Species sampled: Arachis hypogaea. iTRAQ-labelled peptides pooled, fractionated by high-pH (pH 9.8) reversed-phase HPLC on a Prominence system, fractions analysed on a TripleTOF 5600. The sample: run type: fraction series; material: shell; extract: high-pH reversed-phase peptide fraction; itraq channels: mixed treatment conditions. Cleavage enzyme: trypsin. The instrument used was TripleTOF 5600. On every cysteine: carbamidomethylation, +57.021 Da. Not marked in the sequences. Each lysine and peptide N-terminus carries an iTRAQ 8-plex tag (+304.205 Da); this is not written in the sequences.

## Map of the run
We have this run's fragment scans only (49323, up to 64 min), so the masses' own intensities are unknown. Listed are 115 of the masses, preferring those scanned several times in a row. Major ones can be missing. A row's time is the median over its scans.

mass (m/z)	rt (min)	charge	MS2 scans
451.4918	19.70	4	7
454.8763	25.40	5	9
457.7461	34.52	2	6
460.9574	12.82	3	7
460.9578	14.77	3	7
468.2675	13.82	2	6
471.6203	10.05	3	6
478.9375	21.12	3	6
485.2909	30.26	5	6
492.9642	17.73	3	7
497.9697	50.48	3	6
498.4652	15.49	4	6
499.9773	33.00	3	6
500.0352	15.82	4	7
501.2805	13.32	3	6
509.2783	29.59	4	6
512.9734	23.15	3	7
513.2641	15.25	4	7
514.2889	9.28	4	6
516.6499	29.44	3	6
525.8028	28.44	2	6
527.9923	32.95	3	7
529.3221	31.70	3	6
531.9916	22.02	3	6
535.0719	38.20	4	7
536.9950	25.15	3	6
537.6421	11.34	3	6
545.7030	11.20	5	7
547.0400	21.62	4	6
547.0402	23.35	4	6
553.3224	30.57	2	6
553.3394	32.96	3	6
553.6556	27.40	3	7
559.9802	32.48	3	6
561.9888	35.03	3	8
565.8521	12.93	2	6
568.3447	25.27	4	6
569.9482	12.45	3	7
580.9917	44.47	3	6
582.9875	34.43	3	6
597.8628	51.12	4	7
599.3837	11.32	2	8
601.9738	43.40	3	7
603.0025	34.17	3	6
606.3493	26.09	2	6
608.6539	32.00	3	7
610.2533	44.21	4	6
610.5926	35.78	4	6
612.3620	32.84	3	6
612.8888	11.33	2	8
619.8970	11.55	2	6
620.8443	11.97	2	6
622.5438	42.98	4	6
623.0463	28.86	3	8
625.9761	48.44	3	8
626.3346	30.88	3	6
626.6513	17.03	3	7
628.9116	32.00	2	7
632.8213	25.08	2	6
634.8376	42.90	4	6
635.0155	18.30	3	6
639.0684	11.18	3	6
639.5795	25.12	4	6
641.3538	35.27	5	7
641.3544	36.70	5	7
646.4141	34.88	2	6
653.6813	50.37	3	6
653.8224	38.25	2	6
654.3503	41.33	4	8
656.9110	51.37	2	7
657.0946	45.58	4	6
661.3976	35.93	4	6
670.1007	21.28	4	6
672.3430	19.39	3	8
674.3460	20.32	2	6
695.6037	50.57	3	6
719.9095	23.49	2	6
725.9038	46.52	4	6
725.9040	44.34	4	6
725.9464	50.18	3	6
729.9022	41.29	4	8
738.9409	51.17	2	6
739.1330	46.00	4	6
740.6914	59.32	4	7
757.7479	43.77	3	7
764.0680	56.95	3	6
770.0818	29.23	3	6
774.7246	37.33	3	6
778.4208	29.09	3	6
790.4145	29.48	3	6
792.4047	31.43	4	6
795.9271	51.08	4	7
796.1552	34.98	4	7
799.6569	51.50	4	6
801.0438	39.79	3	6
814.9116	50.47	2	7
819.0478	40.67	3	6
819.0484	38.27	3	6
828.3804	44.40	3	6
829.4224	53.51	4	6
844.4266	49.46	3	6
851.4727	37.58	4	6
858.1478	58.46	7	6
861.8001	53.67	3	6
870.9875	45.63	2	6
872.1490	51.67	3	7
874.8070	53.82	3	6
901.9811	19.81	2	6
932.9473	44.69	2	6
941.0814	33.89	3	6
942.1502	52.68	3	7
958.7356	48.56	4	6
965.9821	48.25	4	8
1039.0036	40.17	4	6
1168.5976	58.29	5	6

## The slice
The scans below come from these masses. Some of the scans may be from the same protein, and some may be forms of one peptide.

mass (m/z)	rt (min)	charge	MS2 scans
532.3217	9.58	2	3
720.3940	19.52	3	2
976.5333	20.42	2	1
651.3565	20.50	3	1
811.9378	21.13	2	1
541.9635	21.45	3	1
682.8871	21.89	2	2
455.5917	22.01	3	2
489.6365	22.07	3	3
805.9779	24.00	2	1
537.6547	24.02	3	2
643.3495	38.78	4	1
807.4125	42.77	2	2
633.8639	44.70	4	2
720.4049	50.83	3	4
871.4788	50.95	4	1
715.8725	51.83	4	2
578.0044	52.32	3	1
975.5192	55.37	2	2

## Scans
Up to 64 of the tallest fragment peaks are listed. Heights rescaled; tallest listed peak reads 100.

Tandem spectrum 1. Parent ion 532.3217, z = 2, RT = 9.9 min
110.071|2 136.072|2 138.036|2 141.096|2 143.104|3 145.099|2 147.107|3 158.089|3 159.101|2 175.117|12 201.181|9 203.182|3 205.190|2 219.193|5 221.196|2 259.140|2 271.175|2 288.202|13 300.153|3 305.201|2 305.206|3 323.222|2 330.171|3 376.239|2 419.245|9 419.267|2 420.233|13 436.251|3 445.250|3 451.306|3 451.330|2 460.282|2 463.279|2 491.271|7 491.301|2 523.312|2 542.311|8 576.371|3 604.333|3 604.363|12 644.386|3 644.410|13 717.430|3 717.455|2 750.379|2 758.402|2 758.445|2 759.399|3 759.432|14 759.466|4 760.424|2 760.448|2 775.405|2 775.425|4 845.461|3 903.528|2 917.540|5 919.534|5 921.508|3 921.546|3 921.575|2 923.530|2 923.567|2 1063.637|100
Suggested sequence: DALIATR - confident, 98%
Source protein: ornithine carbamoyltransferase (Ahy_B06g086135, A0A444YWV9)
Fragment assignments:
110.071|2(?) 136.072|2(?) 138.036|2(?) 141.096|2(?) 143.104|3(?) 145.099|2(?) 147.107|3(?) 158.089|3(y1-NH3) 159.101|2(?) 175.117|12(y1) 201.181|9(?) 203.182|3(?) 205.190|2(?) 219.193|5(?) 221.196|2(?) 259.140|2(y2-NH3) 271.175|2(?) 288.202|13(?) 300.153|3(?) 305.201|2(?) 305.206|3(cleaved tag) 323.222|2(?) 330.171|3(y3-NH3) 376.239|2(?) 419.245|9(?) 419.267|2(?) 420.233|13(b1) 436.251|3(?) 445.250|3(?) 451.306|3(?) 451.330|2(?) 460.282|2(y4) 463.279|2(a2) 491.271|7(b2) 491.301|2(?) 523.312|2(parent-H2O++) 542.311|8(?) 576.371|3(a3) 604.333|3(?) 604.363|12(b3) 644.386|3(?) 644.410|13(y6) 717.430|3(b4) 717.455|2(?) 750.379|2(?) 758.402|2(?) 758.445|2(?) 759.399|3(?) 759.432|14(?) 759.466|4(?) 760.424|2(?) 760.448|2(?) 775.405|2(?) 775.425|4(?) 845.461|3(?) 903.528|2(?) 917.540|5(?) 919.534|5(?) 921.508|3(?) 921.546|3(?) 921.575|2(?) 923.530|2(?) 923.567|2(?) 1063.637|100(?)

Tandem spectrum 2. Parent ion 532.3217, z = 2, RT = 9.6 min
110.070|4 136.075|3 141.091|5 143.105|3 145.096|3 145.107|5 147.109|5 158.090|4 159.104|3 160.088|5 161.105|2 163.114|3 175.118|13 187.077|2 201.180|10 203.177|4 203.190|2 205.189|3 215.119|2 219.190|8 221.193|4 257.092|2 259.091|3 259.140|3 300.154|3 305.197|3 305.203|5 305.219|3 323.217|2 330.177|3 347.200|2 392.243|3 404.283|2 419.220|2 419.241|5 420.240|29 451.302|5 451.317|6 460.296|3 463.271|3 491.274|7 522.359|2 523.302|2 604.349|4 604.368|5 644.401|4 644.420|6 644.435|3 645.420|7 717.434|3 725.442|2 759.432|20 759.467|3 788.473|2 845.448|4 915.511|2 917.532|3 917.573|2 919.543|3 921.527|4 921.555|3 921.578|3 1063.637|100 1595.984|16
The same precursor as scan 1 and at about the same time. Recurring here: scan 1's b1, b2, b3, b4, y1 and y6.
Suggested sequence: DALIATR - confident, 99%
Source protein: ornithine carbamoyltransferase (Ahy_B06g086135, A0A444YWV9)
Fragment assignments:
110.070|4(?) 136.075|3(?) 141.091|5(?) 143.105|3(?) 145.096|3(?) 145.107|5(?) 147.109|5(?) 158.090|4(y1-NH3) 159.104|3(?) 160.088|5(?) 161.105|2(?) 163.114|3(?) 175.118|13(y1) 187.077|2(?) 201.180|10(?) 203.177|4(?) 203.190|2(?) 205.189|3(?) 215.119|2(?) 219.190|8(?) 221.193|4(?) 257.092|2(?) 259.091|3(?) 259.140|3(y2-NH3) 300.154|3(?) 305.197|3(?) 305.203|5(?) 305.219|3(?) 323.217|2(?) 330.177|3(y3-NH3) 347.200|2(y3) 392.243|3(a1) 404.283|2(?) 419.220|2(?) 419.241|5(?) 420.240|29(b1) 451.302|5(?) 451.317|6(?) 460.296|3(y4) 463.271|3(a2) 491.274|7(b2) 522.359|2(?) 523.302|2(?) 604.349|4(?) 604.368|5(b3) 644.401|4(y6) 644.420|6(?) 644.435|3(?) 645.420|7(?) 717.434|3(b4) 725.442|2(?) 759.432|20(?) 759.467|3(?) 788.473|2(b5) 845.448|4(?) 915.511|2(?) 917.532|3(?) 917.573|2(?) 919.543|3(?) 921.527|4(?) 921.555|3(?) 921.578|3(?) 1063.637|100(parent) 1595.984|16(?)

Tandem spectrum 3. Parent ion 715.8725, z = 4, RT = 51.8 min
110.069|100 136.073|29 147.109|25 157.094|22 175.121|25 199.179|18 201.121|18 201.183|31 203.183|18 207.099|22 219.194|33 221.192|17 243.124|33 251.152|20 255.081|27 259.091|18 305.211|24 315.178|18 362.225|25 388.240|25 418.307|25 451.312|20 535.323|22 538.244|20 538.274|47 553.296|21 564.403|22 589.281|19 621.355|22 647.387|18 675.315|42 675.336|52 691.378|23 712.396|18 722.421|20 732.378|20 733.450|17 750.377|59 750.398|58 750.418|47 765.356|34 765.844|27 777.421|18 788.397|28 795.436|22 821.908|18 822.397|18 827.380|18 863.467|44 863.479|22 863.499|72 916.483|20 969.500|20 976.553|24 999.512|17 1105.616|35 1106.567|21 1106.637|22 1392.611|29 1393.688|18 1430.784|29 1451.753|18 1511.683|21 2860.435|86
Suggested sequence: TQSEIIEILHNTCTQLHSFER - confident, 99%
Source protein: Pulmonary surfactant-associated protein B (Ahy_A04g018839, A0A445DEP6)
Fragment assignments:
110.069|100(imm H) 136.073|29(?) 147.109|25(?) 157.094|22(?) 175.121|25(y1) 199.179|18(?) 201.121|18(?) 201.183|31(?) 203.183|18(?) 207.099|22(?) 219.194|33(?) 221.192|17(?) 243.124|33(?) 251.152|20(?) 255.081|27(?) 259.091|18(?) 305.211|24(?) 315.178|18(?) 362.225|25(?) 388.240|25(?) 418.307|25(?) 451.312|20(?) 535.323|22(?) 538.244|20(?) 538.274|47(y4) 553.296|21(?) 564.403|22(?) 589.281|19(y9++) 621.355|22(b3) 647.387|18(?) 675.315|42(y5) 675.336|52(?) 691.378|23(?) 712.396|18(?) 722.421|20(?) 732.378|20(b4-H2O) 733.450|17(?) 750.377|59(?) 750.398|58(b4) 750.418|47(?) 765.356|34(y12++) 765.844|27(?) 777.421|18(?) 788.397|28(y6) 795.436|22(?) 821.908|18(y13++) 822.397|18(?) 827.380|18(?) 863.467|44(?) 863.479|22(b5) 863.499|72(?) 916.483|20(y7) 969.500|20(?) 976.553|24(b6) 999.512|17(y16++) 1105.616|35(b7) 1106.567|21(?) 1106.637|22(?) 1392.611|29(y11) 1393.688|18(?) 1430.784|29(?) 1451.753|18(?) 1511.683|21(y12-H2O) 2860.435|86(?)

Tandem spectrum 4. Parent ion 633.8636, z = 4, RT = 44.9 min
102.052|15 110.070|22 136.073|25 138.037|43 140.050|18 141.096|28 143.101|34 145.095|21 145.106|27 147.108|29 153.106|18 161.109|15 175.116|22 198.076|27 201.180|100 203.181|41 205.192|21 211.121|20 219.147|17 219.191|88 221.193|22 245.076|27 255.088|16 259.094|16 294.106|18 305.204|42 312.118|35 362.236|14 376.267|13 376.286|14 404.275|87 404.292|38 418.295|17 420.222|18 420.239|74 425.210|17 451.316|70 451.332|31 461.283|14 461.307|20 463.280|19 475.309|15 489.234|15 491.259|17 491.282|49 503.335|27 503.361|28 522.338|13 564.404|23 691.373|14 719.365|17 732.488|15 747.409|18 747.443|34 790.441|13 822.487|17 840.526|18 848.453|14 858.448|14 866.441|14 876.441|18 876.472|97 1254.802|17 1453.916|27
Suggested sequence: VVEDEMASLKEELK - confident, 99%
Source protein: WIT1/2 N-terminal helical bundle domain-containing protein (Ahy_B03g067677, A0A445A7H2)
Fragment assignments:
102.052|15(?) 110.070|22(?) 136.073|25(?) 138.037|43(?) 140.050|18(?) 141.096|28(?) 143.101|34(?) 145.095|21(?) 145.106|27(?) 147.108|29(?) 153.106|18(?) 161.109|15(?) 175.116|22(?) 198.076|27(?) 201.180|100(?) 203.181|41(?) 205.192|21(?) 211.121|20(?) 219.147|17(?) 219.191|88(?) 221.193|22(?) 245.076|27(?) 255.088|16(?) 259.094|16(?) 294.106|18(?) 305.204|42(?) 312.118|35(?) 362.236|14(?) 376.267|13(?) 376.286|14(a1) 404.275|87(b1) 404.292|38(?) 418.295|17(?) 420.222|18(?) 420.239|74(?) 425.210|17(?) 451.316|70(y1) 451.332|31(?) 461.283|14(?) 461.307|20(?) 463.280|19(?) 475.309|15(?) 489.234|15(?) 491.259|17(?) 491.282|49(?) 503.335|27(?) 503.361|28(?) 522.338|13(?) 564.404|23(y2) 691.373|14(?) 719.365|17(?) 732.488|15(?) 747.409|18(b4) 747.443|34(?) 790.441|13(?) 822.487|17(y4) 840.526|18(?) 848.453|14(?) 858.448|14(b5-H2O) 866.441|14(?) 876.441|18(?) 876.472|97(b5) 1254.802|17(y5) 1453.916|27(?)

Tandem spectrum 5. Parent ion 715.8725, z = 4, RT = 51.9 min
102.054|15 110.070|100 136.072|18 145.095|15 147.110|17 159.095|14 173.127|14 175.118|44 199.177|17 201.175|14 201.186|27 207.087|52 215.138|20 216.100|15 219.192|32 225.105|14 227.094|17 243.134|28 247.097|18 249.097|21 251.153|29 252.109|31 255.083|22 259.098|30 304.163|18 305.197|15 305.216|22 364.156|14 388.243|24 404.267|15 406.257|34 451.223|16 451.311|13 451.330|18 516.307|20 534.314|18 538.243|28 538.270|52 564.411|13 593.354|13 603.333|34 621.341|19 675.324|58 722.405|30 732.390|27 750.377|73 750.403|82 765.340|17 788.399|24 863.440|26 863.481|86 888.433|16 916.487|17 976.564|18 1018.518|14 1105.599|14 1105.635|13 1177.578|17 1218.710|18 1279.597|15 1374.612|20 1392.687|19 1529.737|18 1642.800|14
The same precursor as scan 3 and at about the same time. Recurring here: that scan's b5, b6, b7, y1, y4, y5, y6 and y12++.
Suggested sequence: TQSEIIEILHNTCTQLHSFER - confident, 99%
Source protein: Pulmonary surfactant-associated protein B (Ahy_A04g018839, A0A445DEP6)
Fragment assignments:
102.054|15(imm E) 110.070|100(imm H) 136.072|18(?) 145.095|15(?) 147.110|17(?) 159.095|14(?) 173.127|14(?) 175.118|44(y1) 199.177|17(?) 201.175|14(?) 201.186|27(?) 207.087|52(?) 215.138|20(int(EI-CO)) 216.100|15(?) 219.192|32(?) 225.105|14(?) 227.094|17(?) 243.134|28(int(EI)) 247.097|18(?) 249.097|21(?) 251.153|29(?) 252.109|31(int(HN)) 255.083|22(?) 259.098|30(?) 304.163|18(y2) 305.197|15(?) 305.216|22(?) 364.156|14(?) 388.243|24(?) 404.267|15(?) 406.257|34(b1) 451.223|16(y3) 451.311|13(?) 451.330|18(?) 516.307|20(b2-H2O) 534.314|18(b2) 538.243|28(?) 538.270|52(y4) 564.411|13(?) 593.354|13(a3) 603.333|34(b3-H2O) 621.341|19(b3) 675.324|58(y5) 722.405|30(?) 732.390|27(b4-H2O) 750.377|73(?) 750.403|82(b4) 765.340|17(y12++) 788.399|24(y6) 863.440|26(?) 863.481|86(b5) 888.433|16(?) 916.487|17(?) 976.564|18(b6) 1018.518|14(?) 1105.599|14(b7) 1105.635|13(?) 1177.578|17(?) 1218.710|18(b8) 1279.597|15(?) 1374.612|20(y11-H2O) 1392.687|19(?) 1529.737|18(?) 1642.800|14(y13)

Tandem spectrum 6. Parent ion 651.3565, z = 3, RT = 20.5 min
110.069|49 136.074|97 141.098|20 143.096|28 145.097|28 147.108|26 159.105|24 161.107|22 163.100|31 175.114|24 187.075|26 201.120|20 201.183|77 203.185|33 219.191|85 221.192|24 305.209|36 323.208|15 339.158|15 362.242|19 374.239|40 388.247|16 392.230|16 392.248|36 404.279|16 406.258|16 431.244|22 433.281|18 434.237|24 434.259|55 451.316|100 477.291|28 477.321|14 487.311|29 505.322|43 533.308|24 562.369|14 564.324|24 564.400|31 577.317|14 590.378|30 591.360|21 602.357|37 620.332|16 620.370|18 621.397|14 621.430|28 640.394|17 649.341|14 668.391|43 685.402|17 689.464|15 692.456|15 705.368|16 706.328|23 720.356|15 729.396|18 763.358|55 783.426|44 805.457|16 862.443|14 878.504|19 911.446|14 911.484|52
Suggested sequence: SIYDQYGEAGLK - confident, 99%
Source protein: Chaperone protein DnaJ (Ahy_A10g050306, A0A445B914)
Fragment assignments:
110.069|49(?) 136.074|97(imm Y) 141.098|20(?) 143.096|28(?) 145.097|28(?) 147.108|26(?) 159.105|24(?) 161.107|22(?) 163.100|31(?) 175.114|24(?) 187.075|26(?) 201.120|20(?) 201.183|77(?) 203.185|33(?) 219.191|85(?) 221.192|24(?) 305.209|36(?) 323.208|15(?) 339.158|15(?) 362.242|19(?) 374.239|40(?) 388.247|16(?) 392.230|16(?) 392.248|36(b1) 404.279|16(?) 406.258|16(?) 431.244|22(y6-NH3++) 433.281|18(?) 434.237|24(?) 434.259|55(?) 451.316|100(y1) 477.291|28(?) 477.321|14(?) 487.311|29(b2-H2O) 505.322|43(b2) 533.308|24(?) 562.369|14(?) 564.324|24(?) 564.400|31(y2) 577.317|14(?) 590.378|30(?) 591.360|21(?) 602.357|37(?) 620.332|16(?) 620.370|18(?) 621.397|14(?) 621.430|28(y3) 640.394|17(a3) 649.341|14(?) 668.391|43(b3) 685.402|17(?) 689.464|15(?) 692.456|15(y4) 705.368|16(?) 706.328|23(?) 720.356|15(?) 729.396|18(?) 763.358|55(?) 783.426|44(b4) 805.457|16(?) 862.443|14(?) 878.504|19(?) 911.446|14(?) 911.484|52(b5)

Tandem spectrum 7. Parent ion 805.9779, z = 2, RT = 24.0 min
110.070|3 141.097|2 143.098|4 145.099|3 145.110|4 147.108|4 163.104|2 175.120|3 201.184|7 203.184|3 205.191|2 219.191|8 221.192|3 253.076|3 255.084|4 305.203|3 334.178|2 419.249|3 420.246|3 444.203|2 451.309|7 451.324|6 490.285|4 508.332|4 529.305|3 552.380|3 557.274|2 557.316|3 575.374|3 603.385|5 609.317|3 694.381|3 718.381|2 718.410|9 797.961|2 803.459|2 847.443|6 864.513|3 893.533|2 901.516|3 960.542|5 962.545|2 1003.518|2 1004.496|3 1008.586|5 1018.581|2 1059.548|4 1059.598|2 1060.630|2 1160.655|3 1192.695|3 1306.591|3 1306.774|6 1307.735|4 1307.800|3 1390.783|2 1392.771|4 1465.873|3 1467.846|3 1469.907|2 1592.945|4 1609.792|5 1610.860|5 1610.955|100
Suggested sequence: NAIDELVTK - confident, 99%
Source protein: WIT1/2 N-terminal helical bundle domain-containing protein (Ahy_B03g067677, A0A445A7H2)
Fragment assignments:
110.070|3(?) 141.097|2(?) 143.098|4(?) 145.099|3(?) 145.110|4(?) 147.108|4(?) 163.104|2(?) 175.120|3(?) 201.184|7(?) 203.184|3(?) 205.191|2(?) 219.191|8(?) 221.192|3(?) 253.076|3(?) 255.084|4(?) 305.203|3(?) 334.178|2(?) 419.249|3(b1) 420.246|3(?) 444.203|2(?) 451.309|7(?) 451.324|6(y1) 490.285|4(b2) 508.332|4(?) 529.305|3(?) 552.380|3(?) 557.274|2(?) 557.316|3(?) 575.374|3(a3) 603.385|5(b3) 609.317|3(?) 694.381|3(?) 718.381|2(?) 718.410|9(b4) 797.961|2(?) 803.459|2(?) 847.443|6(b5) 864.513|3(?) 893.533|2(?) 901.516|3(?) 960.542|5(b6) 962.545|2(?) 1003.518|2(?) 1004.496|3(?) 1008.586|5(y6) 1018.581|2(?) 1059.548|4(?) 1059.598|2(b7) 1060.630|2(?) 1160.655|3(b8) 1192.695|3(y8) 1306.591|3(?) 1306.774|6(?) 1307.735|4(?) 1307.800|3(?) 1390.783|2(?) 1392.771|4(?) 1465.873|3(?) 1467.846|3(?) 1469.907|2(?) 1592.945|4(?) 1609.792|5(?) 1610.860|5(?) 1610.955|100(parent)

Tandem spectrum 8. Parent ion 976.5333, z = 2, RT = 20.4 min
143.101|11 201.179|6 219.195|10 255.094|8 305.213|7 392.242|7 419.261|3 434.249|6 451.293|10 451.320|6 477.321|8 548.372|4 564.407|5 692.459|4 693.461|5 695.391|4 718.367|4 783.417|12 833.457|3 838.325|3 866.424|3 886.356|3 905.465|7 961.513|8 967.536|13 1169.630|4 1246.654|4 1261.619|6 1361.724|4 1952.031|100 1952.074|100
Same neutral mass as scan 6, at another charge and at about the same time. Shared peaks include scan 6's b1, b4, y1, y2 and y4.
Suggested sequence: SIYDQYGEAGLK - probable, 90%
Source protein: Chaperone protein DnaJ (Ahy_A10g050306, A0A445B914)
Fragment assignments:
143.101|11(?) 201.179|6(?) 219.195|10(?) 255.094|8(?) 305.213|7(cleaved tag) 392.242|7(b1) 419.261|3(?) 434.249|6(?) 451.293|10(?) 451.320|6(y1) 477.321|8(?) 548.372|4(?) 564.407|5(y2) 692.459|4(y4) 693.461|5(?) 695.391|4(?) 718.367|4(?) 783.417|12(b4) 833.457|3(?) 838.325|3(?) 866.424|3(?) 886.356|3(?) 905.465|7(?) 961.513|8(?) 967.536|13(parent-H2O++) 1169.630|4(y8) 1246.654|4(?) 1261.619|6(?) 1361.724|4(?) 1952.031|100(?) 1952.074|100(?)

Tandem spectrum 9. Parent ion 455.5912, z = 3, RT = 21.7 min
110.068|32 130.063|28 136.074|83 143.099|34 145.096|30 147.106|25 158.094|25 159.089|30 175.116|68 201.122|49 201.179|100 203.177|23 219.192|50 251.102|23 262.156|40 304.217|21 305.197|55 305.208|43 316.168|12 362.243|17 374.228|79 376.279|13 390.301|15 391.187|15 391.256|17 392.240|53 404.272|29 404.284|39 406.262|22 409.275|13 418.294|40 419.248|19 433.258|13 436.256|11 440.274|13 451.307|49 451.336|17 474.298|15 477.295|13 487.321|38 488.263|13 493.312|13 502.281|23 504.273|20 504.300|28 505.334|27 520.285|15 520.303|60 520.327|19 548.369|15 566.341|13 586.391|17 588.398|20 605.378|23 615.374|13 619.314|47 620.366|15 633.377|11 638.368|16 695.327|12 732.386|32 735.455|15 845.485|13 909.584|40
Suggested sequence: SQILDLESR - confident, 99%
Source protein: WIT1/2 N-terminal helical bundle domain-containing protein (Ahy_B03g067677, A0A445A7H2)
Fragment assignments:
110.068|32(?) 130.063|28(?) 136.074|83(?) 143.099|34(?) 145.096|30(?) 147.106|25(?) 158.094|25(y1-NH3) 159.089|30(?) 175.116|68(y1) 201.122|49(?) 201.179|100(?) 203.177|23(?) 219.192|50(?) 251.102|23(?) 262.156|40(y2) 304.217|21(?) 305.197|55(?) 305.208|43(?) 316.168|12(?) 362.243|17(?) 374.228|79(?) 376.279|13(?) 390.301|15(?) 391.187|15(y3) 391.256|17(?) 392.240|53(b1) 404.272|29(?) 404.284|39(?) 406.262|22(?) 409.275|13(?) 418.294|40(?) 419.248|19(?) 433.258|13(?) 436.256|11(?) 440.274|13(?) 451.307|49(?) 451.336|17(?) 474.298|15(?) 477.295|13(?) 487.321|38(?) 488.263|13(?) 493.312|13(?) 502.281|23(b2-H2O) 504.273|20(y4) 504.300|28(?) 505.334|27(?) 520.285|15(?) 520.303|60(b2) 520.327|19(?) 548.369|15(?) 566.341|13(?) 586.391|17(?) 588.398|20(?) 605.378|23(a3) 615.374|13(b3-H2O) 619.314|47(y5) 620.366|15(?) 633.377|11(b3) 638.368|16(?) 695.327|12(?) 732.386|32(y6) 735.455|15(?) 845.485|13(y7) 909.584|40(?)

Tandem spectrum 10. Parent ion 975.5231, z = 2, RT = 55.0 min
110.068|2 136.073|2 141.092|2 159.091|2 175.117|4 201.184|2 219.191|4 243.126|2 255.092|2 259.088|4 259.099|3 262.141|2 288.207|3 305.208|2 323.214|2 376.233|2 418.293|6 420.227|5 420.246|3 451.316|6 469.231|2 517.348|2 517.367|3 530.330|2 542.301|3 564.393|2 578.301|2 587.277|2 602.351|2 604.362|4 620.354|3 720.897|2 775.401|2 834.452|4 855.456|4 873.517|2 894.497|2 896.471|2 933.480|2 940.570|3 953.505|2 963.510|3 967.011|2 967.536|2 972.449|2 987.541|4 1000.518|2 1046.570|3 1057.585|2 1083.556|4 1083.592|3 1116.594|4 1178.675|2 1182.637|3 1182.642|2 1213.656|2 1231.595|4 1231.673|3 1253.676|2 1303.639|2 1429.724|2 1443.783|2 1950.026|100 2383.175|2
Suggested sequence: DSLVDELSQELELR - confident, 99%
Source protein: WIT1/2 N-terminal helical bundle domain-containing protein (Ahy_B03g067677, A0A445A7H2)
Fragment assignments:
110.068|2(?) 136.073|2(?) 141.092|2(?) 159.091|2(?) 175.117|4(y1) 201.184|2(?) 219.191|4(?) 243.126|2(?) 255.092|2(?) 259.088|4(?) 259.099|3(?) 262.141|2(?) 288.207|3(y2) 305.208|2(?) 323.214|2(?) 376.233|2(?) 418.293|6(?) 420.227|5(?) 420.246|3(b1) 451.316|6(?) 469.231|2(?) 517.348|2(?) 517.367|3(?) 530.330|2(y4) 542.301|3(?) 564.393|2(?) 578.301|2(?) 587.277|2(?) 602.351|2(b3-H2O) 604.362|4(?) 620.354|3(b3) 720.897|2(?) 775.401|2(?) 834.452|4(b5) 855.456|4(?) 873.517|2(?) 894.497|2(?) 896.471|2(?) 933.480|2(?) 940.570|3(?) 953.505|2(?) 963.510|3(b6) 967.011|2(parent-NH3++) 967.536|2(?) 972.449|2(?) 987.541|4(y8) 1000.518|2(?) 1046.570|3(?) 1057.585|2(?) 1083.556|4(?) 1083.592|3(?) 1116.594|4(y9) 1178.675|2(?) 1182.637|3(?) 1182.642|2(?) 1213.656|2(?) 1231.595|4(y10) 1231.673|3(?) 1253.676|2(?) 1303.639|2(?) 1429.724|2(?) 1443.783|2(y12) 1950.026|100(parent) 2383.175|2(?)

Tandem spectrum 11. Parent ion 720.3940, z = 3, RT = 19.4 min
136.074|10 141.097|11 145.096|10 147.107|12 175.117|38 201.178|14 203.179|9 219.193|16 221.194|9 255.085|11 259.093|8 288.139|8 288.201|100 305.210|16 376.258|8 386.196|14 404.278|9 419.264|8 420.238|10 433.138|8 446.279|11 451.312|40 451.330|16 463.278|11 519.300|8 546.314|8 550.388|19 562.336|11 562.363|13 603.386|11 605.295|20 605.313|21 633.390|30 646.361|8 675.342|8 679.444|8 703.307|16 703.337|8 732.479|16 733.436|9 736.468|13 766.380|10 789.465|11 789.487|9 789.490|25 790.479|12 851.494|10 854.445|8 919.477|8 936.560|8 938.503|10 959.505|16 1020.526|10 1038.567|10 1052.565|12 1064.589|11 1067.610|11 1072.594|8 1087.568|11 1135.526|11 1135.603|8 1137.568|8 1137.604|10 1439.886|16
Suggested sequence: NALNNQLQEYSEK - probable, 90%
Source protein: WIT1/2 N-terminal helical bundle domain-containing protein (Ahy_B03g067677, A0A445A7H2)
Fragment assignments:
136.074|10(imm Y) 141.097|11(?) 145.096|10(?) 147.107|12(?) 175.117|38(?) 201.178|14(?) 203.179|9(?) 219.193|16(?) 221.194|9(?) 255.085|11(?) 259.093|8(?) 288.139|8(?) 288.201|100(?) 305.210|16(cleaved tag) 376.258|8(?) 386.196|14(?) 404.278|9(?) 419.264|8(?) 420.238|10(?) 433.138|8(?) 446.279|11(?) 451.312|40(y1) 451.330|16(?) 463.278|11(?) 519.300|8(?) 546.314|8(?) 550.388|19(?) 562.336|11(y2-H2O) 562.363|13(?) 603.386|11(b3) 605.295|20(?) 605.313|21(?) 633.390|30(?) 646.361|8(?) 675.342|8(?) 679.444|8(?) 703.307|16(?) 703.337|8(?) 732.479|16(?) 733.436|9(?) 736.468|13(?) 766.380|10(?) 789.465|11(?) 789.487|9(?) 789.490|25(?) 790.479|12(?) 851.494|10(?) 854.445|8(?) 919.477|8(?) 936.560|8(?) 938.503|10(?) 959.505|16(b6) 1020.526|10(?) 1038.567|10(?) 1052.565|12(?) 1064.589|11(?) 1067.610|11(?) 1072.594|8(b7) 1087.568|11(y6) 1135.526|11(?) 1135.603|8(?) 1137.568|8(?) 1137.604|10(?) 1439.886|16(?)

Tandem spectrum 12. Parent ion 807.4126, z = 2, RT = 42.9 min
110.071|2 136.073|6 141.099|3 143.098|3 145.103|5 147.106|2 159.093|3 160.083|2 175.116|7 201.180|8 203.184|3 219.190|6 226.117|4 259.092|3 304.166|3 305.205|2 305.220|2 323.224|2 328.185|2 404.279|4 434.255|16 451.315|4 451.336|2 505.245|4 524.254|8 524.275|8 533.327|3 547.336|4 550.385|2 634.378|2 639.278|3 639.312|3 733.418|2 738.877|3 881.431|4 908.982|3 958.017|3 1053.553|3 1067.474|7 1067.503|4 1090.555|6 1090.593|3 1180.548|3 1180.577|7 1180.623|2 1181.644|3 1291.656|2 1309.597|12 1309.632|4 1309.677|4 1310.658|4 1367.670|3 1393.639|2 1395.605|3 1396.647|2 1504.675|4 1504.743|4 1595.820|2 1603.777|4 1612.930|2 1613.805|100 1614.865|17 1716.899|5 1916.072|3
Suggested sequence: EIGELEDYWR - confident, 99%
Source protein: Protein SIEVE ELEMENT OCCLUSION B (Ahy_A02g005455, A0A445E770)
Fragment assignments:
110.071|2(?) 136.073|6(imm Y) 141.099|3(?) 143.098|3(?) 145.103|5(?) 147.106|2(?) 159.093|3(imm W) 160.083|2(?) 175.116|7(y1) 201.180|8(?) 203.184|3(?) 219.190|6(?) 226.117|4(?) 259.092|3(?) 304.166|3(?) 305.205|2(?) 305.220|2(?) 323.224|2(?) 328.185|2(?) 404.279|4(?) 434.255|16(b1) 451.315|4(?) 451.336|2(?) 505.245|4(?) 524.254|8(y3) 524.275|8(?) 533.327|3(?) 547.336|4(b2) 550.385|2(?) 634.378|2(?) 639.278|3(y4) 639.312|3(?) 733.418|2(?) 738.877|3(?) 881.431|4(y6) 908.982|3(?) 958.017|3(?) 1053.553|3(?) 1067.474|7(y8) 1067.503|4(?) 1090.555|6(b7) 1090.593|3(?) 1180.548|3(?) 1180.577|7(y9) 1180.623|2(?) 1181.644|3(?) 1291.656|2(?) 1309.597|12(?) 1309.632|4(?) 1309.677|4(?) 1310.658|4(?) 1367.670|3(?) 1393.639|2(?) 1395.605|3(?) 1396.647|2(?) 1504.675|4(?) 1504.743|4(?) 1595.820|2(?) 1603.777|4(?) 1612.930|2(?) 1613.805|100(parent) 1614.865|17(?) 1716.899|5(?) 1916.072|3(?)

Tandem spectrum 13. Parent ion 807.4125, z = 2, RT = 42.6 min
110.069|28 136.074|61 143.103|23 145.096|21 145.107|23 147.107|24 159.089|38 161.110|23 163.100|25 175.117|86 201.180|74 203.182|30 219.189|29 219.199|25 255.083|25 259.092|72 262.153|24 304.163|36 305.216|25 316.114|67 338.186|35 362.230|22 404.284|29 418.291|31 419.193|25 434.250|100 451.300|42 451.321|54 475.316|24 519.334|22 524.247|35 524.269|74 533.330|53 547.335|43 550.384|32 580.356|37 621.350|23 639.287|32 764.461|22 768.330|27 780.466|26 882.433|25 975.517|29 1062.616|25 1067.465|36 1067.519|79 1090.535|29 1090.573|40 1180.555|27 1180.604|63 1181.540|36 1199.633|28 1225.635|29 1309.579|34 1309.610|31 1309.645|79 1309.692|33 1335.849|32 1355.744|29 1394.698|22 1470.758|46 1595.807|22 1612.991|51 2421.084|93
Same precursor as scan 12 and at about the same time. Shared peaks include scan 12's b1, b2, b7, y1, y4, y8 and y9.
Suggested sequence: EIGELEDYWR - confident, 99%
Source protein: Protein SIEVE ELEMENT OCCLUSION B (Ahy_A02g005455, A0A445E770)
Fragment assignments:
110.069|28(?) 136.074|61(imm Y) 143.103|23(?) 145.096|21(?) 145.107|23(?) 147.107|24(?) 159.089|38(imm W) 161.110|23(?) 163.100|25(?) 175.117|86(y1) 201.180|74(?) 203.182|30(?) 219.189|29(?) 219.199|25(?) 255.083|25(?) 259.092|72(?) 262.153|24(?) 304.163|36(?) 305.216|25(?) 316.114|67(?) 338.186|35(?) 362.230|22(?) 404.284|29(?) 418.291|31(?) 419.193|25(?) 434.250|100(b1) 451.300|42(?) 451.321|54(?) 475.316|24(?) 519.334|22(a2) 524.247|35(?) 524.269|74(y3) 533.330|53(?) 547.335|43(b2) 550.384|32(?) 580.356|37(?) 621.350|23(?) 639.287|32(y4) 764.461|22(?) 768.330|27(y5) 780.466|26(?) 882.433|25(?) 975.517|29(b6) 1062.616|25(?) 1067.465|36(y8) 1067.519|79(?) 1090.535|29(?) 1090.573|40(b7) 1180.555|27(y9) 1180.604|63(?) 1181.540|36(?) 1199.633|28(?) 1225.635|29(?) 1309.579|34(?) 1309.610|31(?) 1309.645|79(?) 1309.692|33(?) 1335.849|32(?) 1355.744|29(?) 1394.698|22(?) 1470.758|46(?) 1595.807|22(?) 1612.991|51(?) 2421.084|93(?)

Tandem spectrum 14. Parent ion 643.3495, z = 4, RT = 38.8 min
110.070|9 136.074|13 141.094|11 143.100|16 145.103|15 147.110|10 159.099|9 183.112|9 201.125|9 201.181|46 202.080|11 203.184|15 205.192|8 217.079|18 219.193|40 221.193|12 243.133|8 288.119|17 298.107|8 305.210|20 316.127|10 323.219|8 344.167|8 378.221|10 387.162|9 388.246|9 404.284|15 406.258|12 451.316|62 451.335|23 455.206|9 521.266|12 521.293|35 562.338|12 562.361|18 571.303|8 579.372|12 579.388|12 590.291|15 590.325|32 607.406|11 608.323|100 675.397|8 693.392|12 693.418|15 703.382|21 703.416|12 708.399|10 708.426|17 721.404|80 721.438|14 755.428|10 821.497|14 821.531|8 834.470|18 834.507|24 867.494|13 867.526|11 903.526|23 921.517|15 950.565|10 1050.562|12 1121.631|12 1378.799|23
Suggested sequence: TDSLLSEALSNNAELEQK - confident, 99%
Source protein: WIT1/2 N-terminal helical bundle domain-containing protein (Ahy_B03g067677, A0A445A7H2)
Fragment assignments:
110.070|9(?) 136.074|13(?) 141.094|11(?) 143.100|16(?) 145.103|15(?) 147.110|10(?) 159.099|9(?) 183.112|9(?) 201.125|9(?) 201.181|46(?) 202.080|11(?) 203.184|15(?) 205.192|8(?) 217.079|18(?) 219.193|40(?) 221.193|12(?) 243.133|8(?) 288.119|17(int(SEA)) 298.107|8(?) 305.210|20(cleaved tag) 316.127|10(int(SNN)) 323.219|8(?) 344.167|8(?) 378.221|10(?) 387.162|9(int(SNNA)) 388.246|9(?) 404.284|15(?) 406.258|12(b1) 451.316|62(y1) 451.335|23(?) 455.206|9(?) 521.266|12(?) 521.293|35(b2) 562.338|12(?) 562.361|18(y2-NH3) 571.303|8(?) 579.372|12(y2) 579.388|12(?) 590.291|15(?) 590.325|32(?) 607.406|11(?) 608.323|100(b3) 675.397|8(?) 693.392|12(?) 693.418|15(?) 703.382|21(b4-H2O) 703.416|12(?) 708.399|10(?) 708.426|17(y3) 721.404|80(b4) 721.438|14(?) 755.428|10(?) 821.497|14(y4) 821.531|8(?) 834.470|18(?) 834.507|24(?) 867.494|13(?) 867.526|11(?) 903.526|23(b6-H2O) 921.517|15(b6) 950.565|10(y5) 1050.562|12(b7) 1121.631|12(?) 1378.799|23(?)

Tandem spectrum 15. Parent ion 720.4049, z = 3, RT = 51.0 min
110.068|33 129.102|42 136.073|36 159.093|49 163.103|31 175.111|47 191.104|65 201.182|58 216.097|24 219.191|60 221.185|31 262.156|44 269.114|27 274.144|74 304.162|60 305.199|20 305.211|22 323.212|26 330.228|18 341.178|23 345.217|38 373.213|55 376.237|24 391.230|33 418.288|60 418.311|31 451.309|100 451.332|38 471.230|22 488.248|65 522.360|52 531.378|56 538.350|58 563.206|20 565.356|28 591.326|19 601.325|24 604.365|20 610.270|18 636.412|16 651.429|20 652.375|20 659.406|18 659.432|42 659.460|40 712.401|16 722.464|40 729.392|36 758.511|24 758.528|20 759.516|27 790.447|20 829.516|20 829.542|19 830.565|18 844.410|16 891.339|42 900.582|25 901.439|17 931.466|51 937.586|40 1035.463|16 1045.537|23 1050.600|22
Suggested sequence: LIQVAASQLSDQLPESR - confident, 99%
Source protein: TOG domain-containing protein (Ahy_B05g075884, A0A444Z259)
Fragment assignments:
110.068|33(?) 129.102|42(?) 136.073|36(?) 159.093|49(?) 163.103|31(?) 175.111|47(?) 191.104|65(?) 201.182|58(?) 216.097|24(?) 219.191|60(?) 221.185|31(?) 262.156|44(y2) 269.114|27(?) 274.144|74(?) 304.162|60(?) 305.199|20(?) 305.211|22(cleaved tag) 323.212|26(?) 330.228|18(?) 341.178|23(?) 345.217|38(?) 373.213|55(?) 376.237|24(?) 391.230|33(?) 418.288|60(?) 418.311|31(?) 451.309|100(?) 451.332|38(?) 471.230|22(?) 488.248|65(y4) 522.360|52(?) 531.378|56(b2) 538.350|58(?) 563.206|20(?) 565.356|28(?) 591.326|19(?) 601.325|24(y5) 604.365|20(?) 610.270|18(?) 636.412|16(?) 651.429|20(?) 652.375|20(?) 659.406|18(?) 659.432|42(b3) 659.460|40(?) 712.401|16(?) 722.464|40(?) 729.392|36(y6) 758.511|24(b4) 758.528|20(?) 759.516|27(?) 790.447|20(?) 829.516|20(?) 829.542|19(b5) 830.565|18(?) 844.410|16(y7) 891.339|42(?) 900.582|25(b6) 901.439|17(?) 931.466|51(y8) 937.586|40(?) 1035.463|16(?) 1045.537|23(?) 1050.600|22(?)

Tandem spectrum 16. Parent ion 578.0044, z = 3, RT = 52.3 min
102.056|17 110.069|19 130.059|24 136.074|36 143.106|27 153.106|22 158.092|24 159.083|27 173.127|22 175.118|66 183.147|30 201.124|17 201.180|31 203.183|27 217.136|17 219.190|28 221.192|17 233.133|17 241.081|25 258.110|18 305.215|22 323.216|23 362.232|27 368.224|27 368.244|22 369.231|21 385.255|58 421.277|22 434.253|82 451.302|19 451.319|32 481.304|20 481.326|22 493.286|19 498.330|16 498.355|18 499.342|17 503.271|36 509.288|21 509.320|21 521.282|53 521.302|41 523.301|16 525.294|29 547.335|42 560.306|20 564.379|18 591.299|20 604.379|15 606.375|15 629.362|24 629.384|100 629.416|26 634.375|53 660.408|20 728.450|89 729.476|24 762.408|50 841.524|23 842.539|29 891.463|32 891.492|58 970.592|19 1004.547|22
Suggested sequence: ESLQELVMLPLR - confident, 99%
Source protein: AAA+ ATPase domain-containing protein (Ahy_A05g024677, A0A445D6C5)
Fragment assignments:
102.056|17(imm E) 110.069|19(?) 130.059|24(?) 136.074|36(?) 143.106|27(?) 153.106|22(?) 158.092|24(y1-NH3) 159.083|27(?) 173.127|22(int(SL-CO)) 175.118|66(y1) 183.147|30(?) 201.124|17(int(SL)) 201.180|31(?) 203.183|27(?) 217.136|17(?) 219.190|28(?) 221.192|17(?) 233.133|17(?) 241.081|25(?) 258.110|18(int(QE)) 305.215|22(?) 323.216|23(?) 362.232|27(?) 368.224|27(y3-NH3) 368.244|22(?) 369.231|21(?) 385.255|58(y3) 421.277|22(y7++) 434.253|82(b1) 451.302|19(?) 451.319|32(?) 481.304|20(y4-NH3) 481.326|22(?) 493.286|19(a2) 498.330|16(y4) 498.355|18(?) 499.342|17(?) 503.271|36(b2-H2O) 509.288|21(?) 509.320|21(?) 521.282|53(b2) 521.302|41(?) 523.301|16(?) 525.294|29(?) 547.335|42(?) 560.306|20(?) 564.379|18(?) 591.299|20(?) 604.379|15(?) 606.375|15(a3) 629.362|24(?) 629.384|100(y5) 629.416|26(?) 634.375|53(b3) 660.408|20(?) 728.450|89(y6) 729.476|24(?) 762.408|50(?) 841.524|23(y7) 842.539|29(?) 891.463|32(b5) 891.492|58(?) 970.592|19(y8) 1004.547|22(b6)

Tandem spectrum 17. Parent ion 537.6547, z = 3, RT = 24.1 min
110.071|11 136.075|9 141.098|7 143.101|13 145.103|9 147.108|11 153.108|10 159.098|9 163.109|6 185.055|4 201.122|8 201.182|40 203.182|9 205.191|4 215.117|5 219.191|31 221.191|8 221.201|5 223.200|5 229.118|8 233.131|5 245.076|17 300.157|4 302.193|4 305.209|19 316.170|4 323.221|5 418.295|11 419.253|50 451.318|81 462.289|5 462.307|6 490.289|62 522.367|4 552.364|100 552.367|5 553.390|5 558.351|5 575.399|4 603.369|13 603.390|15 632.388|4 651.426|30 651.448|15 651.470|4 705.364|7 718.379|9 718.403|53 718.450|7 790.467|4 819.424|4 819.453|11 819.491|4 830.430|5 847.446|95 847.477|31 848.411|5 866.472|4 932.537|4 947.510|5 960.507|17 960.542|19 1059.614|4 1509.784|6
The same neutral mass as scan 7, in a different charge state and at about the same time. Shared peaks include that scan's b1, b2, b4, b5, b6, b7 and y1.
Suggested sequence: NAIDELVTK - confident, 99%
Source protein: WIT1/2 N-terminal helical bundle domain-containing protein (Ahy_B03g067677, A0A445A7H2)
Fragment assignments:
110.071|11(?) 136.075|9(?) 141.098|7(?) 143.101|13(?) 145.103|9(?) 147.108|11(?) 153.108|10(?) 159.098|9(?) 163.109|6(?) 185.055|4(?) 201.122|8(int(VT)) 201.182|40(?) 203.182|9(?) 205.191|4(?) 215.117|5(?) 219.191|31(?) 221.191|8(?) 221.201|5(?) 223.200|5(?) 229.118|8(int(ID)) 233.131|5(?) 245.076|17(int(DE)) 300.157|4(int(AID)) 302.193|4(?) 305.209|19(?) 316.170|4(?) 323.221|5(?) 418.295|11(?) 419.253|50(b1) 451.318|81(y1) 462.289|5(a2) 462.307|6(?) 490.289|62(b2) 522.367|4(?) 552.364|100(?) 552.367|5(y2) 553.390|5(?) 558.351|5(?) 575.399|4(?) 603.369|13(b3) 603.390|15(?) 632.388|4(?) 651.426|30(y3) 651.448|15(?) 651.470|4(?) 705.364|7(?) 718.379|9(?) 718.403|53(b4) 718.450|7(?) 790.467|4(?) 819.424|4(?) 819.453|11(a5) 819.491|4(?) 830.430|5(b5-NH3) 847.446|95(b5) 847.477|31(?) 848.411|5(?) 866.472|4(?) 932.537|4(a6) 947.510|5(?) 960.507|17(?) 960.542|19(b6) 1059.614|4(b7) 1509.784|6(?)

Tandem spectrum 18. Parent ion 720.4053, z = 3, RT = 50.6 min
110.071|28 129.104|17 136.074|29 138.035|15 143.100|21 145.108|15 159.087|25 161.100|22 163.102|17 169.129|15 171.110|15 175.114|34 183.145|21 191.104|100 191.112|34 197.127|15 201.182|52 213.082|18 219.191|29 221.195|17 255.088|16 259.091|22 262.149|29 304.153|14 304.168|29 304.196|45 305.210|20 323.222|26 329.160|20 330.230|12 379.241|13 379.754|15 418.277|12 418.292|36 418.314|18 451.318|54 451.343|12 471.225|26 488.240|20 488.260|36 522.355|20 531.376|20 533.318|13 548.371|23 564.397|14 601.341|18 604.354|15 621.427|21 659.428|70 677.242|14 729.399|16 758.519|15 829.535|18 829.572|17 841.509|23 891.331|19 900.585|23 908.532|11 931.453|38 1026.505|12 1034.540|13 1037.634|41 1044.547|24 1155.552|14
Same precursor as scan 15 and at about the same time. Shared peaks include that scan's b3, b4, b5, b6, y2, y4, y6 and y8.
Suggested sequence: LIQVAASQLSDQLPESR - confident, 99%
Source protein: TOG domain-containing protein (Ahy_B05g075884, A0A444Z259)
Fragment assignments:
110.071|28(?) 129.104|17(?) 136.074|29(?) 138.035|15(?) 143.100|21(?) 145.108|15(?) 159.087|25(?) 161.100|22(?) 163.102|17(?) 169.129|15(?) 171.110|15(?) 175.114|34(?) 183.145|21(?) 191.104|100(?) 191.112|34(?) 197.127|15(?) 201.182|52(?) 213.082|18(?) 219.191|29(?) 221.195|17(?) 255.088|16(?) 259.091|22(?) 262.149|29(y2) 304.153|14(?) 304.168|29(?) 304.196|45(?) 305.210|20(cleaved tag) 323.222|26(?) 329.160|20(?) 330.230|12(?) 379.241|13(?) 379.754|15(?) 418.277|12(?) 418.292|36(b1) 418.314|18(?) 451.318|54(?) 451.343|12(?) 471.225|26(y4-NH3) 488.240|20(y4) 488.260|36(?) 522.355|20(?) 531.376|20(b2) 533.318|13(?) 548.371|23(?) 564.397|14(?) 601.341|18(y5) 604.354|15(?) 621.427|21(?) 659.428|70(b3) 677.242|14(?) 729.399|16(y6) 758.519|15(b4) 829.535|18(b5) 829.572|17(?) 841.509|23(?) 891.331|19(?) 900.585|23(b6) 908.532|11(?) 931.453|38(y8) 1026.505|12(y9-H2O) 1034.540|13(?) 1037.634|41(?) 1044.547|24(y9) 1155.552|14(y10-NH3)

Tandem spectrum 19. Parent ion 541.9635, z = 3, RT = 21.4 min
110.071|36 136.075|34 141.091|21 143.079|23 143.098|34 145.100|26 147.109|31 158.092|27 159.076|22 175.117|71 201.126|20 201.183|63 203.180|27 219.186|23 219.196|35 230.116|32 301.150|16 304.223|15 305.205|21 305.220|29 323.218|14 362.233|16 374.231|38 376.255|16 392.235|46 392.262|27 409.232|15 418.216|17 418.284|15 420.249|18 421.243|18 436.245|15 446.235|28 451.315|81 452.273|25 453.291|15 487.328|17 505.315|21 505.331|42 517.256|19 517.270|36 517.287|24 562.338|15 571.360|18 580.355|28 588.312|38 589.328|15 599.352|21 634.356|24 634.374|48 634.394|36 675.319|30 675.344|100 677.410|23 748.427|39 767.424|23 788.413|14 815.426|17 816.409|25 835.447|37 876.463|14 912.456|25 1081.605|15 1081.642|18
Suggested sequence: SLENSLSAAAAER picked at isotope +1 - confident, 99%
Source protein: WIT1/2 N-terminal helical bundle domain-containing protein (Ahy_B03g067677, A0A445A7H2)
Fragment assignments:
110.071|36(?) 136.075|34(?) 141.091|21(?) 143.079|23(?) 143.098|34(?) 145.100|26(?) 147.109|31(?) 158.092|27(y1-NH3) 159.076|22(?) 175.117|71(y1) 201.126|20(?) 201.183|63(?) 203.180|27(?) 219.186|23(?) 219.196|35(?) 230.116|32(int(SAA)) 301.150|16(int(SAAA)) 304.223|15(?) 305.205|21(?) 305.220|29(?) 323.218|14(?) 362.233|16(?) 374.231|38(?) 376.255|16(?) 392.235|46(?) 392.262|27(?) 409.232|15(?) 418.216|17(?) 418.284|15(?) 420.249|18(?) 421.243|18(?) 436.245|15(?) 446.235|28(y4) 451.315|81(?) 452.273|25(?) 453.291|15(?) 487.328|17(b2-H2O) 505.315|21(?) 505.331|42(b2) 517.256|19(?) 517.270|36(y5) 517.287|24(?) 562.338|15(?) 571.360|18(?) 580.355|28(?) 588.312|38(y6) 589.328|15(?) 599.352|21(?) 634.356|24(?) 634.374|48(b3) 634.394|36(?) 675.319|30(?) 675.344|100(y7) 677.410|23(?) 748.427|39(b4) 767.424|23(?) 788.413|14(y8) 815.426|17(?) 816.409|25(?) 835.447|37(b5) 876.463|14(?) 912.456|25(?) 1081.605|15(?) 1081.642|18(?)

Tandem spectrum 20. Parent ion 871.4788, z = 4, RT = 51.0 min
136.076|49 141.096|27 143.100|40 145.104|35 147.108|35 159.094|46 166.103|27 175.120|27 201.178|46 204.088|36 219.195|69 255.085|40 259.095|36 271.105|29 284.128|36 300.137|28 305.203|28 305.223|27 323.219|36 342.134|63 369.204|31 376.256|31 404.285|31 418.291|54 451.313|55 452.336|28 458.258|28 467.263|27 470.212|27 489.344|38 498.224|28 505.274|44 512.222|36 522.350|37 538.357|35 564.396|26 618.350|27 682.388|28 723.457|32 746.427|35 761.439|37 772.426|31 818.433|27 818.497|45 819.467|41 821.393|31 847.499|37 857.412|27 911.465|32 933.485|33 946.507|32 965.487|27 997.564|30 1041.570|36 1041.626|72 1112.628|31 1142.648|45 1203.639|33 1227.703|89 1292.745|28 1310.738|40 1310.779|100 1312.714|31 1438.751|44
Suggested sequence: IASQGGPAQLPDELGVSTFPATPVVQLSAATR - probable, 90%
Source protein: Bromo domain-containing protein (Ahy_A03g016659, A0A445E3X5)
Fragment assignments:
136.076|49(?) 141.096|27(?) 143.100|40(?) 145.104|35(?) 147.108|35(?) 159.094|46(?) 166.103|27(?) 175.120|27(y1) 201.178|46(?) 204.088|36(?) 219.195|69(?) 255.085|40(?) 259.095|36(?) 271.105|29(?) 284.128|36(?) 300.137|28(?) 305.203|28(?) 305.223|27(?) 323.219|36(?) 342.134|63(?) 369.204|31(?) 376.256|31(?) 404.285|31(?) 418.291|54(b1) 451.313|55(?) 452.336|28(?) 458.258|28(?) 467.263|27(?) 470.212|27(?) 489.344|38(b2) 498.224|28(?) 505.274|44(y5) 512.222|36(?) 522.350|37(?) 538.357|35(?) 564.396|26(?) 618.350|27(y6) 682.388|28(?) 723.457|32(?) 746.427|35(y7) 761.439|37(b5) 772.426|31(?) 818.433|27(?) 818.497|45(?) 819.467|41(?) 821.393|31(?) 847.499|37(?) 857.412|27(?) 911.465|32(?) 933.485|33(?) 946.507|32(?) 965.487|27(?) 997.564|30(?) 1041.570|36(?) 1041.626|72(?) 1112.628|31(?) 1142.648|45(y11) 1203.639|33(?) 1227.703|89(b10) 1292.745|28(y13-H2O) 1310.738|40(y13) 1310.779|100(?) 1312.714|31(?) 1438.751|44(?)

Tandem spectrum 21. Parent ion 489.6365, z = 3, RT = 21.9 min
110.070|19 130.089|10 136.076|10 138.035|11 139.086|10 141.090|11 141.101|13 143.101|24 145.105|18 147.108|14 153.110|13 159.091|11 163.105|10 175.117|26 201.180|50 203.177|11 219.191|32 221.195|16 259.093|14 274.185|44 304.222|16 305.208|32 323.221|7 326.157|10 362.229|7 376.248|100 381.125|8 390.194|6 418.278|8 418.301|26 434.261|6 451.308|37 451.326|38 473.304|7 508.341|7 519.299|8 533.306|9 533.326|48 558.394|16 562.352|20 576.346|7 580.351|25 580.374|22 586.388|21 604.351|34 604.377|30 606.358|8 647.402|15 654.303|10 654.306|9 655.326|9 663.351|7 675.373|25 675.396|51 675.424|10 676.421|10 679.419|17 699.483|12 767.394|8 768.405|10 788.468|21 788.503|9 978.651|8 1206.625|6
Suggested sequence: LDAALVEK - confident, 99%
Source protein: WIT1/2 N-terminal helical bundle domain-containing protein (Ahy_B03g067677, A0A445A7H2)
Fragment assignments:
110.070|19(?) 130.089|10(?) 136.076|10(?) 138.035|11(?) 139.086|10(?) 141.090|11(?) 141.101|13(?) 143.101|24(?) 145.105|18(?) 147.108|14(?) 153.110|13(?) 159.091|11(?) 163.105|10(?) 175.117|26(?) 201.180|50(?) 203.177|11(?) 219.191|32(?) 221.195|16(?) 259.093|14(?) 274.185|44(?) 304.222|16(?) 305.208|32(cleaved tag) 323.221|7(?) 326.157|10(?) 362.229|7(?) 376.248|100(?) 381.125|8(?) 390.194|6(?) 418.278|8(?) 418.301|26(b1) 434.261|6(?) 451.308|37(?) 451.326|38(y1) 473.304|7(?) 508.341|7(?) 519.299|8(?) 533.306|9(?) 533.326|48(b2) 558.394|16(?) 562.352|20(y2-H2O) 576.346|7(?) 580.351|25(y2) 580.374|22(?) 586.388|21(?) 604.351|34(b3) 604.377|30(?) 606.358|8(?) 647.402|15(a4) 654.303|10(?) 654.306|9(?) 655.326|9(?) 663.351|7(?) 675.373|25(?) 675.396|51(b4) 675.424|10(?) 676.421|10(?) 679.419|17(y3) 699.483|12(?) 767.394|8(?) 768.405|10(?) 788.468|21(b5) 788.503|9(?) 978.651|8(?) 1206.625|6(?)

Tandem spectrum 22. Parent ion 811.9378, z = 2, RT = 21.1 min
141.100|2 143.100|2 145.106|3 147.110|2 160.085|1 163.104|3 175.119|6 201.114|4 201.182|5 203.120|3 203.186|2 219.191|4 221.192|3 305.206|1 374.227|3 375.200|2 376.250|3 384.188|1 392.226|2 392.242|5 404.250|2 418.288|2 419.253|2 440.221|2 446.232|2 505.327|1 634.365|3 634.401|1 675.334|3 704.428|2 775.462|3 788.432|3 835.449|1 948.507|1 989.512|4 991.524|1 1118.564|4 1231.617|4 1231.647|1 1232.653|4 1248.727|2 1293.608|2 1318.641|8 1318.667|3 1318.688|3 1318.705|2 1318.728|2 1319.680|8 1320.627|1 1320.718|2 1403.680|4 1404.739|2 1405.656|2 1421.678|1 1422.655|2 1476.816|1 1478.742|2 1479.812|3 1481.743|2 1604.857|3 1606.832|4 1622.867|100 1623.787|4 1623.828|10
Suggested sequence: SLENSLSAAAAER - probable, 90%
Source protein: WIT1/2 N-terminal helical bundle domain-containing protein (Ahy_B03g067677, A0A445A7H2)
Fragment assignments:
141.100|2(?) 143.100|2(?) 145.106|3(?) 147.110|2(?) 160.085|1(?) 163.104|3(?) 175.119|6(y1) 201.114|4(?) 201.182|5(?) 203.120|3(?) 203.186|2(?) 219.191|4(?) 221.192|3(?) 305.206|1(?) 374.227|3(?) 375.200|2(y3) 376.250|3(?) 384.188|1(?) 392.226|2(?) 392.242|5(b1) 404.250|2(?) 418.288|2(?) 419.253|2(?) 440.221|2(?) 446.232|2(y4) 505.327|1(b2) 634.365|3(b3) 634.401|1(?) 675.334|3(y7) 704.428|2(?) 775.462|3(?) 788.432|3(y8) 835.449|1(b5) 948.507|1(?) 989.512|4(y10) 991.524|1(?) 1118.564|4(y11) 1231.617|4(y12) 1231.647|1(b10-NH3) 1232.653|4(?) 1248.727|2(?) 1293.608|2(?) 1318.641|8(?) 1318.667|3(?) 1318.688|3(?) 1318.705|2(?) 1318.728|2(?) 1319.680|8(?) 1320.627|1(?) 1320.718|2(?) 1403.680|4(?) 1404.739|2(?) 1405.656|2(?) 1421.678|1(?) 1422.655|2(?) 1476.816|1(?) 1478.742|2(?) 1479.812|3(?) 1481.743|2(?) 1604.857|3(?) 1606.832|4(?) 1622.867|100(parent) 1623.787|4(?) 1623.828|10(?)

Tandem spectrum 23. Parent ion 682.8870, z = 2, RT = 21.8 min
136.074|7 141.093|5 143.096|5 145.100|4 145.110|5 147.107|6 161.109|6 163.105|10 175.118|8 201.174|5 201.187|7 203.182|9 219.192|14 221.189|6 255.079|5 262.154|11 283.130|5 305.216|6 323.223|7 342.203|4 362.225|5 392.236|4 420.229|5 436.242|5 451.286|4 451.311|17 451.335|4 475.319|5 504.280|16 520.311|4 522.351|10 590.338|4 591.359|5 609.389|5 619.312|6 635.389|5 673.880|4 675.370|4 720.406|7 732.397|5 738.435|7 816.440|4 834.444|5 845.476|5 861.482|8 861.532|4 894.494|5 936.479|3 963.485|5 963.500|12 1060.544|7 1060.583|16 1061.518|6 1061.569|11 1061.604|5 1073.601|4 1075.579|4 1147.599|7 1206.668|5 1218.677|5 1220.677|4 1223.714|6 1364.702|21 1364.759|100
The same neutral mass as scan 9, at another charge and at about the same time. The peaks in common include that scan's b2, y1, y2, y4, y5, y6 and y7.
Suggested sequence: SQILDLESR - probable, 90%
Source protein: WIT1/2 N-terminal helical bundle domain-containing protein (Ahy_B03g067677, A0A445A7H2)
Fragment assignments:
136.074|7(?) 141.093|5(?) 143.096|5(?) 145.100|4(?) 145.110|5(?) 147.107|6(?) 161.109|6(?) 163.105|10(?) 175.118|8(y1) 201.174|5(?) 201.187|7(?) 203.182|9(?) 219.192|14(?) 221.189|6(?) 255.079|5(?) 262.154|11(y2) 283.130|5(?) 305.216|6(cleaved tag) 323.223|7(?) 342.203|4(?) 362.225|5(?) 392.236|4(?) 420.229|5(?) 436.242|5(?) 451.286|4(?) 451.311|17(?) 451.335|4(?) 475.319|5(?) 504.280|16(y4) 520.311|4(b2) 522.351|10(?) 590.338|4(?) 591.359|5(?) 609.389|5(?) 619.312|6(y5) 635.389|5(?) 673.880|4(parent-H2O++) 675.370|4(?) 720.406|7(?) 732.397|5(y6) 738.435|7(?) 816.440|4(?) 834.444|5(?) 845.476|5(y7) 861.482|8(?) 861.532|4(?) 894.494|5(?) 936.479|3(?) 963.485|5(?) 963.500|12(?) 1060.544|7(?) 1060.583|16(?) 1061.518|6(?) 1061.569|11(?) 1061.604|5(?) 1073.601|4(?) 1075.579|4(?) 1147.599|7(?) 1206.668|5(?) 1218.677|5(?) 1220.677|4(?) 1223.714|6(?) 1364.702|21(?) 1364.759|100(?)

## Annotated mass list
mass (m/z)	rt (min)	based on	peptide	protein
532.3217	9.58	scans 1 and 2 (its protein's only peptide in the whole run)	DALIATR	ornithine carbamoyltransferase (A0A444YWV9) (rests on one peptide)
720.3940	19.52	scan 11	NALNNQLQEYSEK	WIT1/2 N-terminal helical bundle domain-containing protein (A0A445A7H2)
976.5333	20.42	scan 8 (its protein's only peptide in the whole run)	SIYDQYGEAGLK	Chaperone protein DnaJ (A0A445B914) (rests on one peptide)
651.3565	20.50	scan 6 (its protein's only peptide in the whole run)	SIYDQYGEAGLK	Chaperone protein DnaJ (A0A445B914) (rests on one peptide)
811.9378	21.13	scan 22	SLENSLSAAAAER	WIT1/2 N-terminal helical bundle domain-containing protein (A0A445A7H2)
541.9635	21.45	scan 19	SLENSLSAAAAER picked at isotope +1	WIT1/2 N-terminal helical bundle domain-containing protein (A0A445A7H2)
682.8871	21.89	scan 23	SQILDLESR	WIT1/2 N-terminal helical bundle domain-containing protein (A0A445A7H2)
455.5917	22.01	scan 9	SQILDLESR	WIT1/2 N-terminal helical bundle domain-containing protein (A0A445A7H2)
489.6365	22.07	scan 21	LDAALVEK	WIT1/2 N-terminal helical bundle domain-containing protein (A0A445A7H2)
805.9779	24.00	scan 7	NAIDELVTK	WIT1/2 N-terminal helical bundle domain-containing protein (A0A445A7H2)
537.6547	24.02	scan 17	NAIDELVTK	WIT1/2 N-terminal helical bundle domain-containing protein (A0A445A7H2)
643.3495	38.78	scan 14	TDSLLSEALSNNAELEQK	WIT1/2 N-terminal helical bundle domain-containing protein (A0A445A7H2)
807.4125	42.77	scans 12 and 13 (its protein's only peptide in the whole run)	EIGELEDYWR	Protein SIEVE ELEMENT OCCLUSION B (A0A445E770) (rests on one peptide)
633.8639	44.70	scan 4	VVEDEMASLKEELK	WIT1/2 N-terminal helical bundle domain-containing protein (A0A445A7H2)
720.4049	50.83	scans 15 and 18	LIQVAASQLSDQLPESR	TOG domain-containing protein (A0A444Z259)
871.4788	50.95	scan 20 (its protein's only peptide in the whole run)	IASQGGPAQLPDELGVSTFPATPVVQLSAATR	Bromo domain-containing protein (A0A445E3X5) (rests on one peptide)
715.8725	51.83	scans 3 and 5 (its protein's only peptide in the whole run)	TQSEIIEILHNTCTQLHSFER	Pulmonary surfactant-associated protein B (A0A445DEP6) (rests on one peptide)
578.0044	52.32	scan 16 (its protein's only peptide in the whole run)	ESLQELVMLPLR	AAA+ ATPase domain-containing protein (A0A445D6C5) (rests on one peptide)
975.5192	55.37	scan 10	DSLVDELSQELELR	WIT1/2 N-terminal helical bundle domain-containing protein (A0A445A7H2)

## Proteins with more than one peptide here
- Scans 4, 7, 9, 10, 11, 14, 17, 19, 21, 22 and 23: 8 peptides of WIT1/2 N-terminal helical bundle domain-containing protein (Ahy_B03g067677, A0A445A7H2). These scans cover residues 241-254, 289-297, 302-315, 427-444, 544-556, 692-704, 1051-1058 and 1070-1078 of its 1357 residues.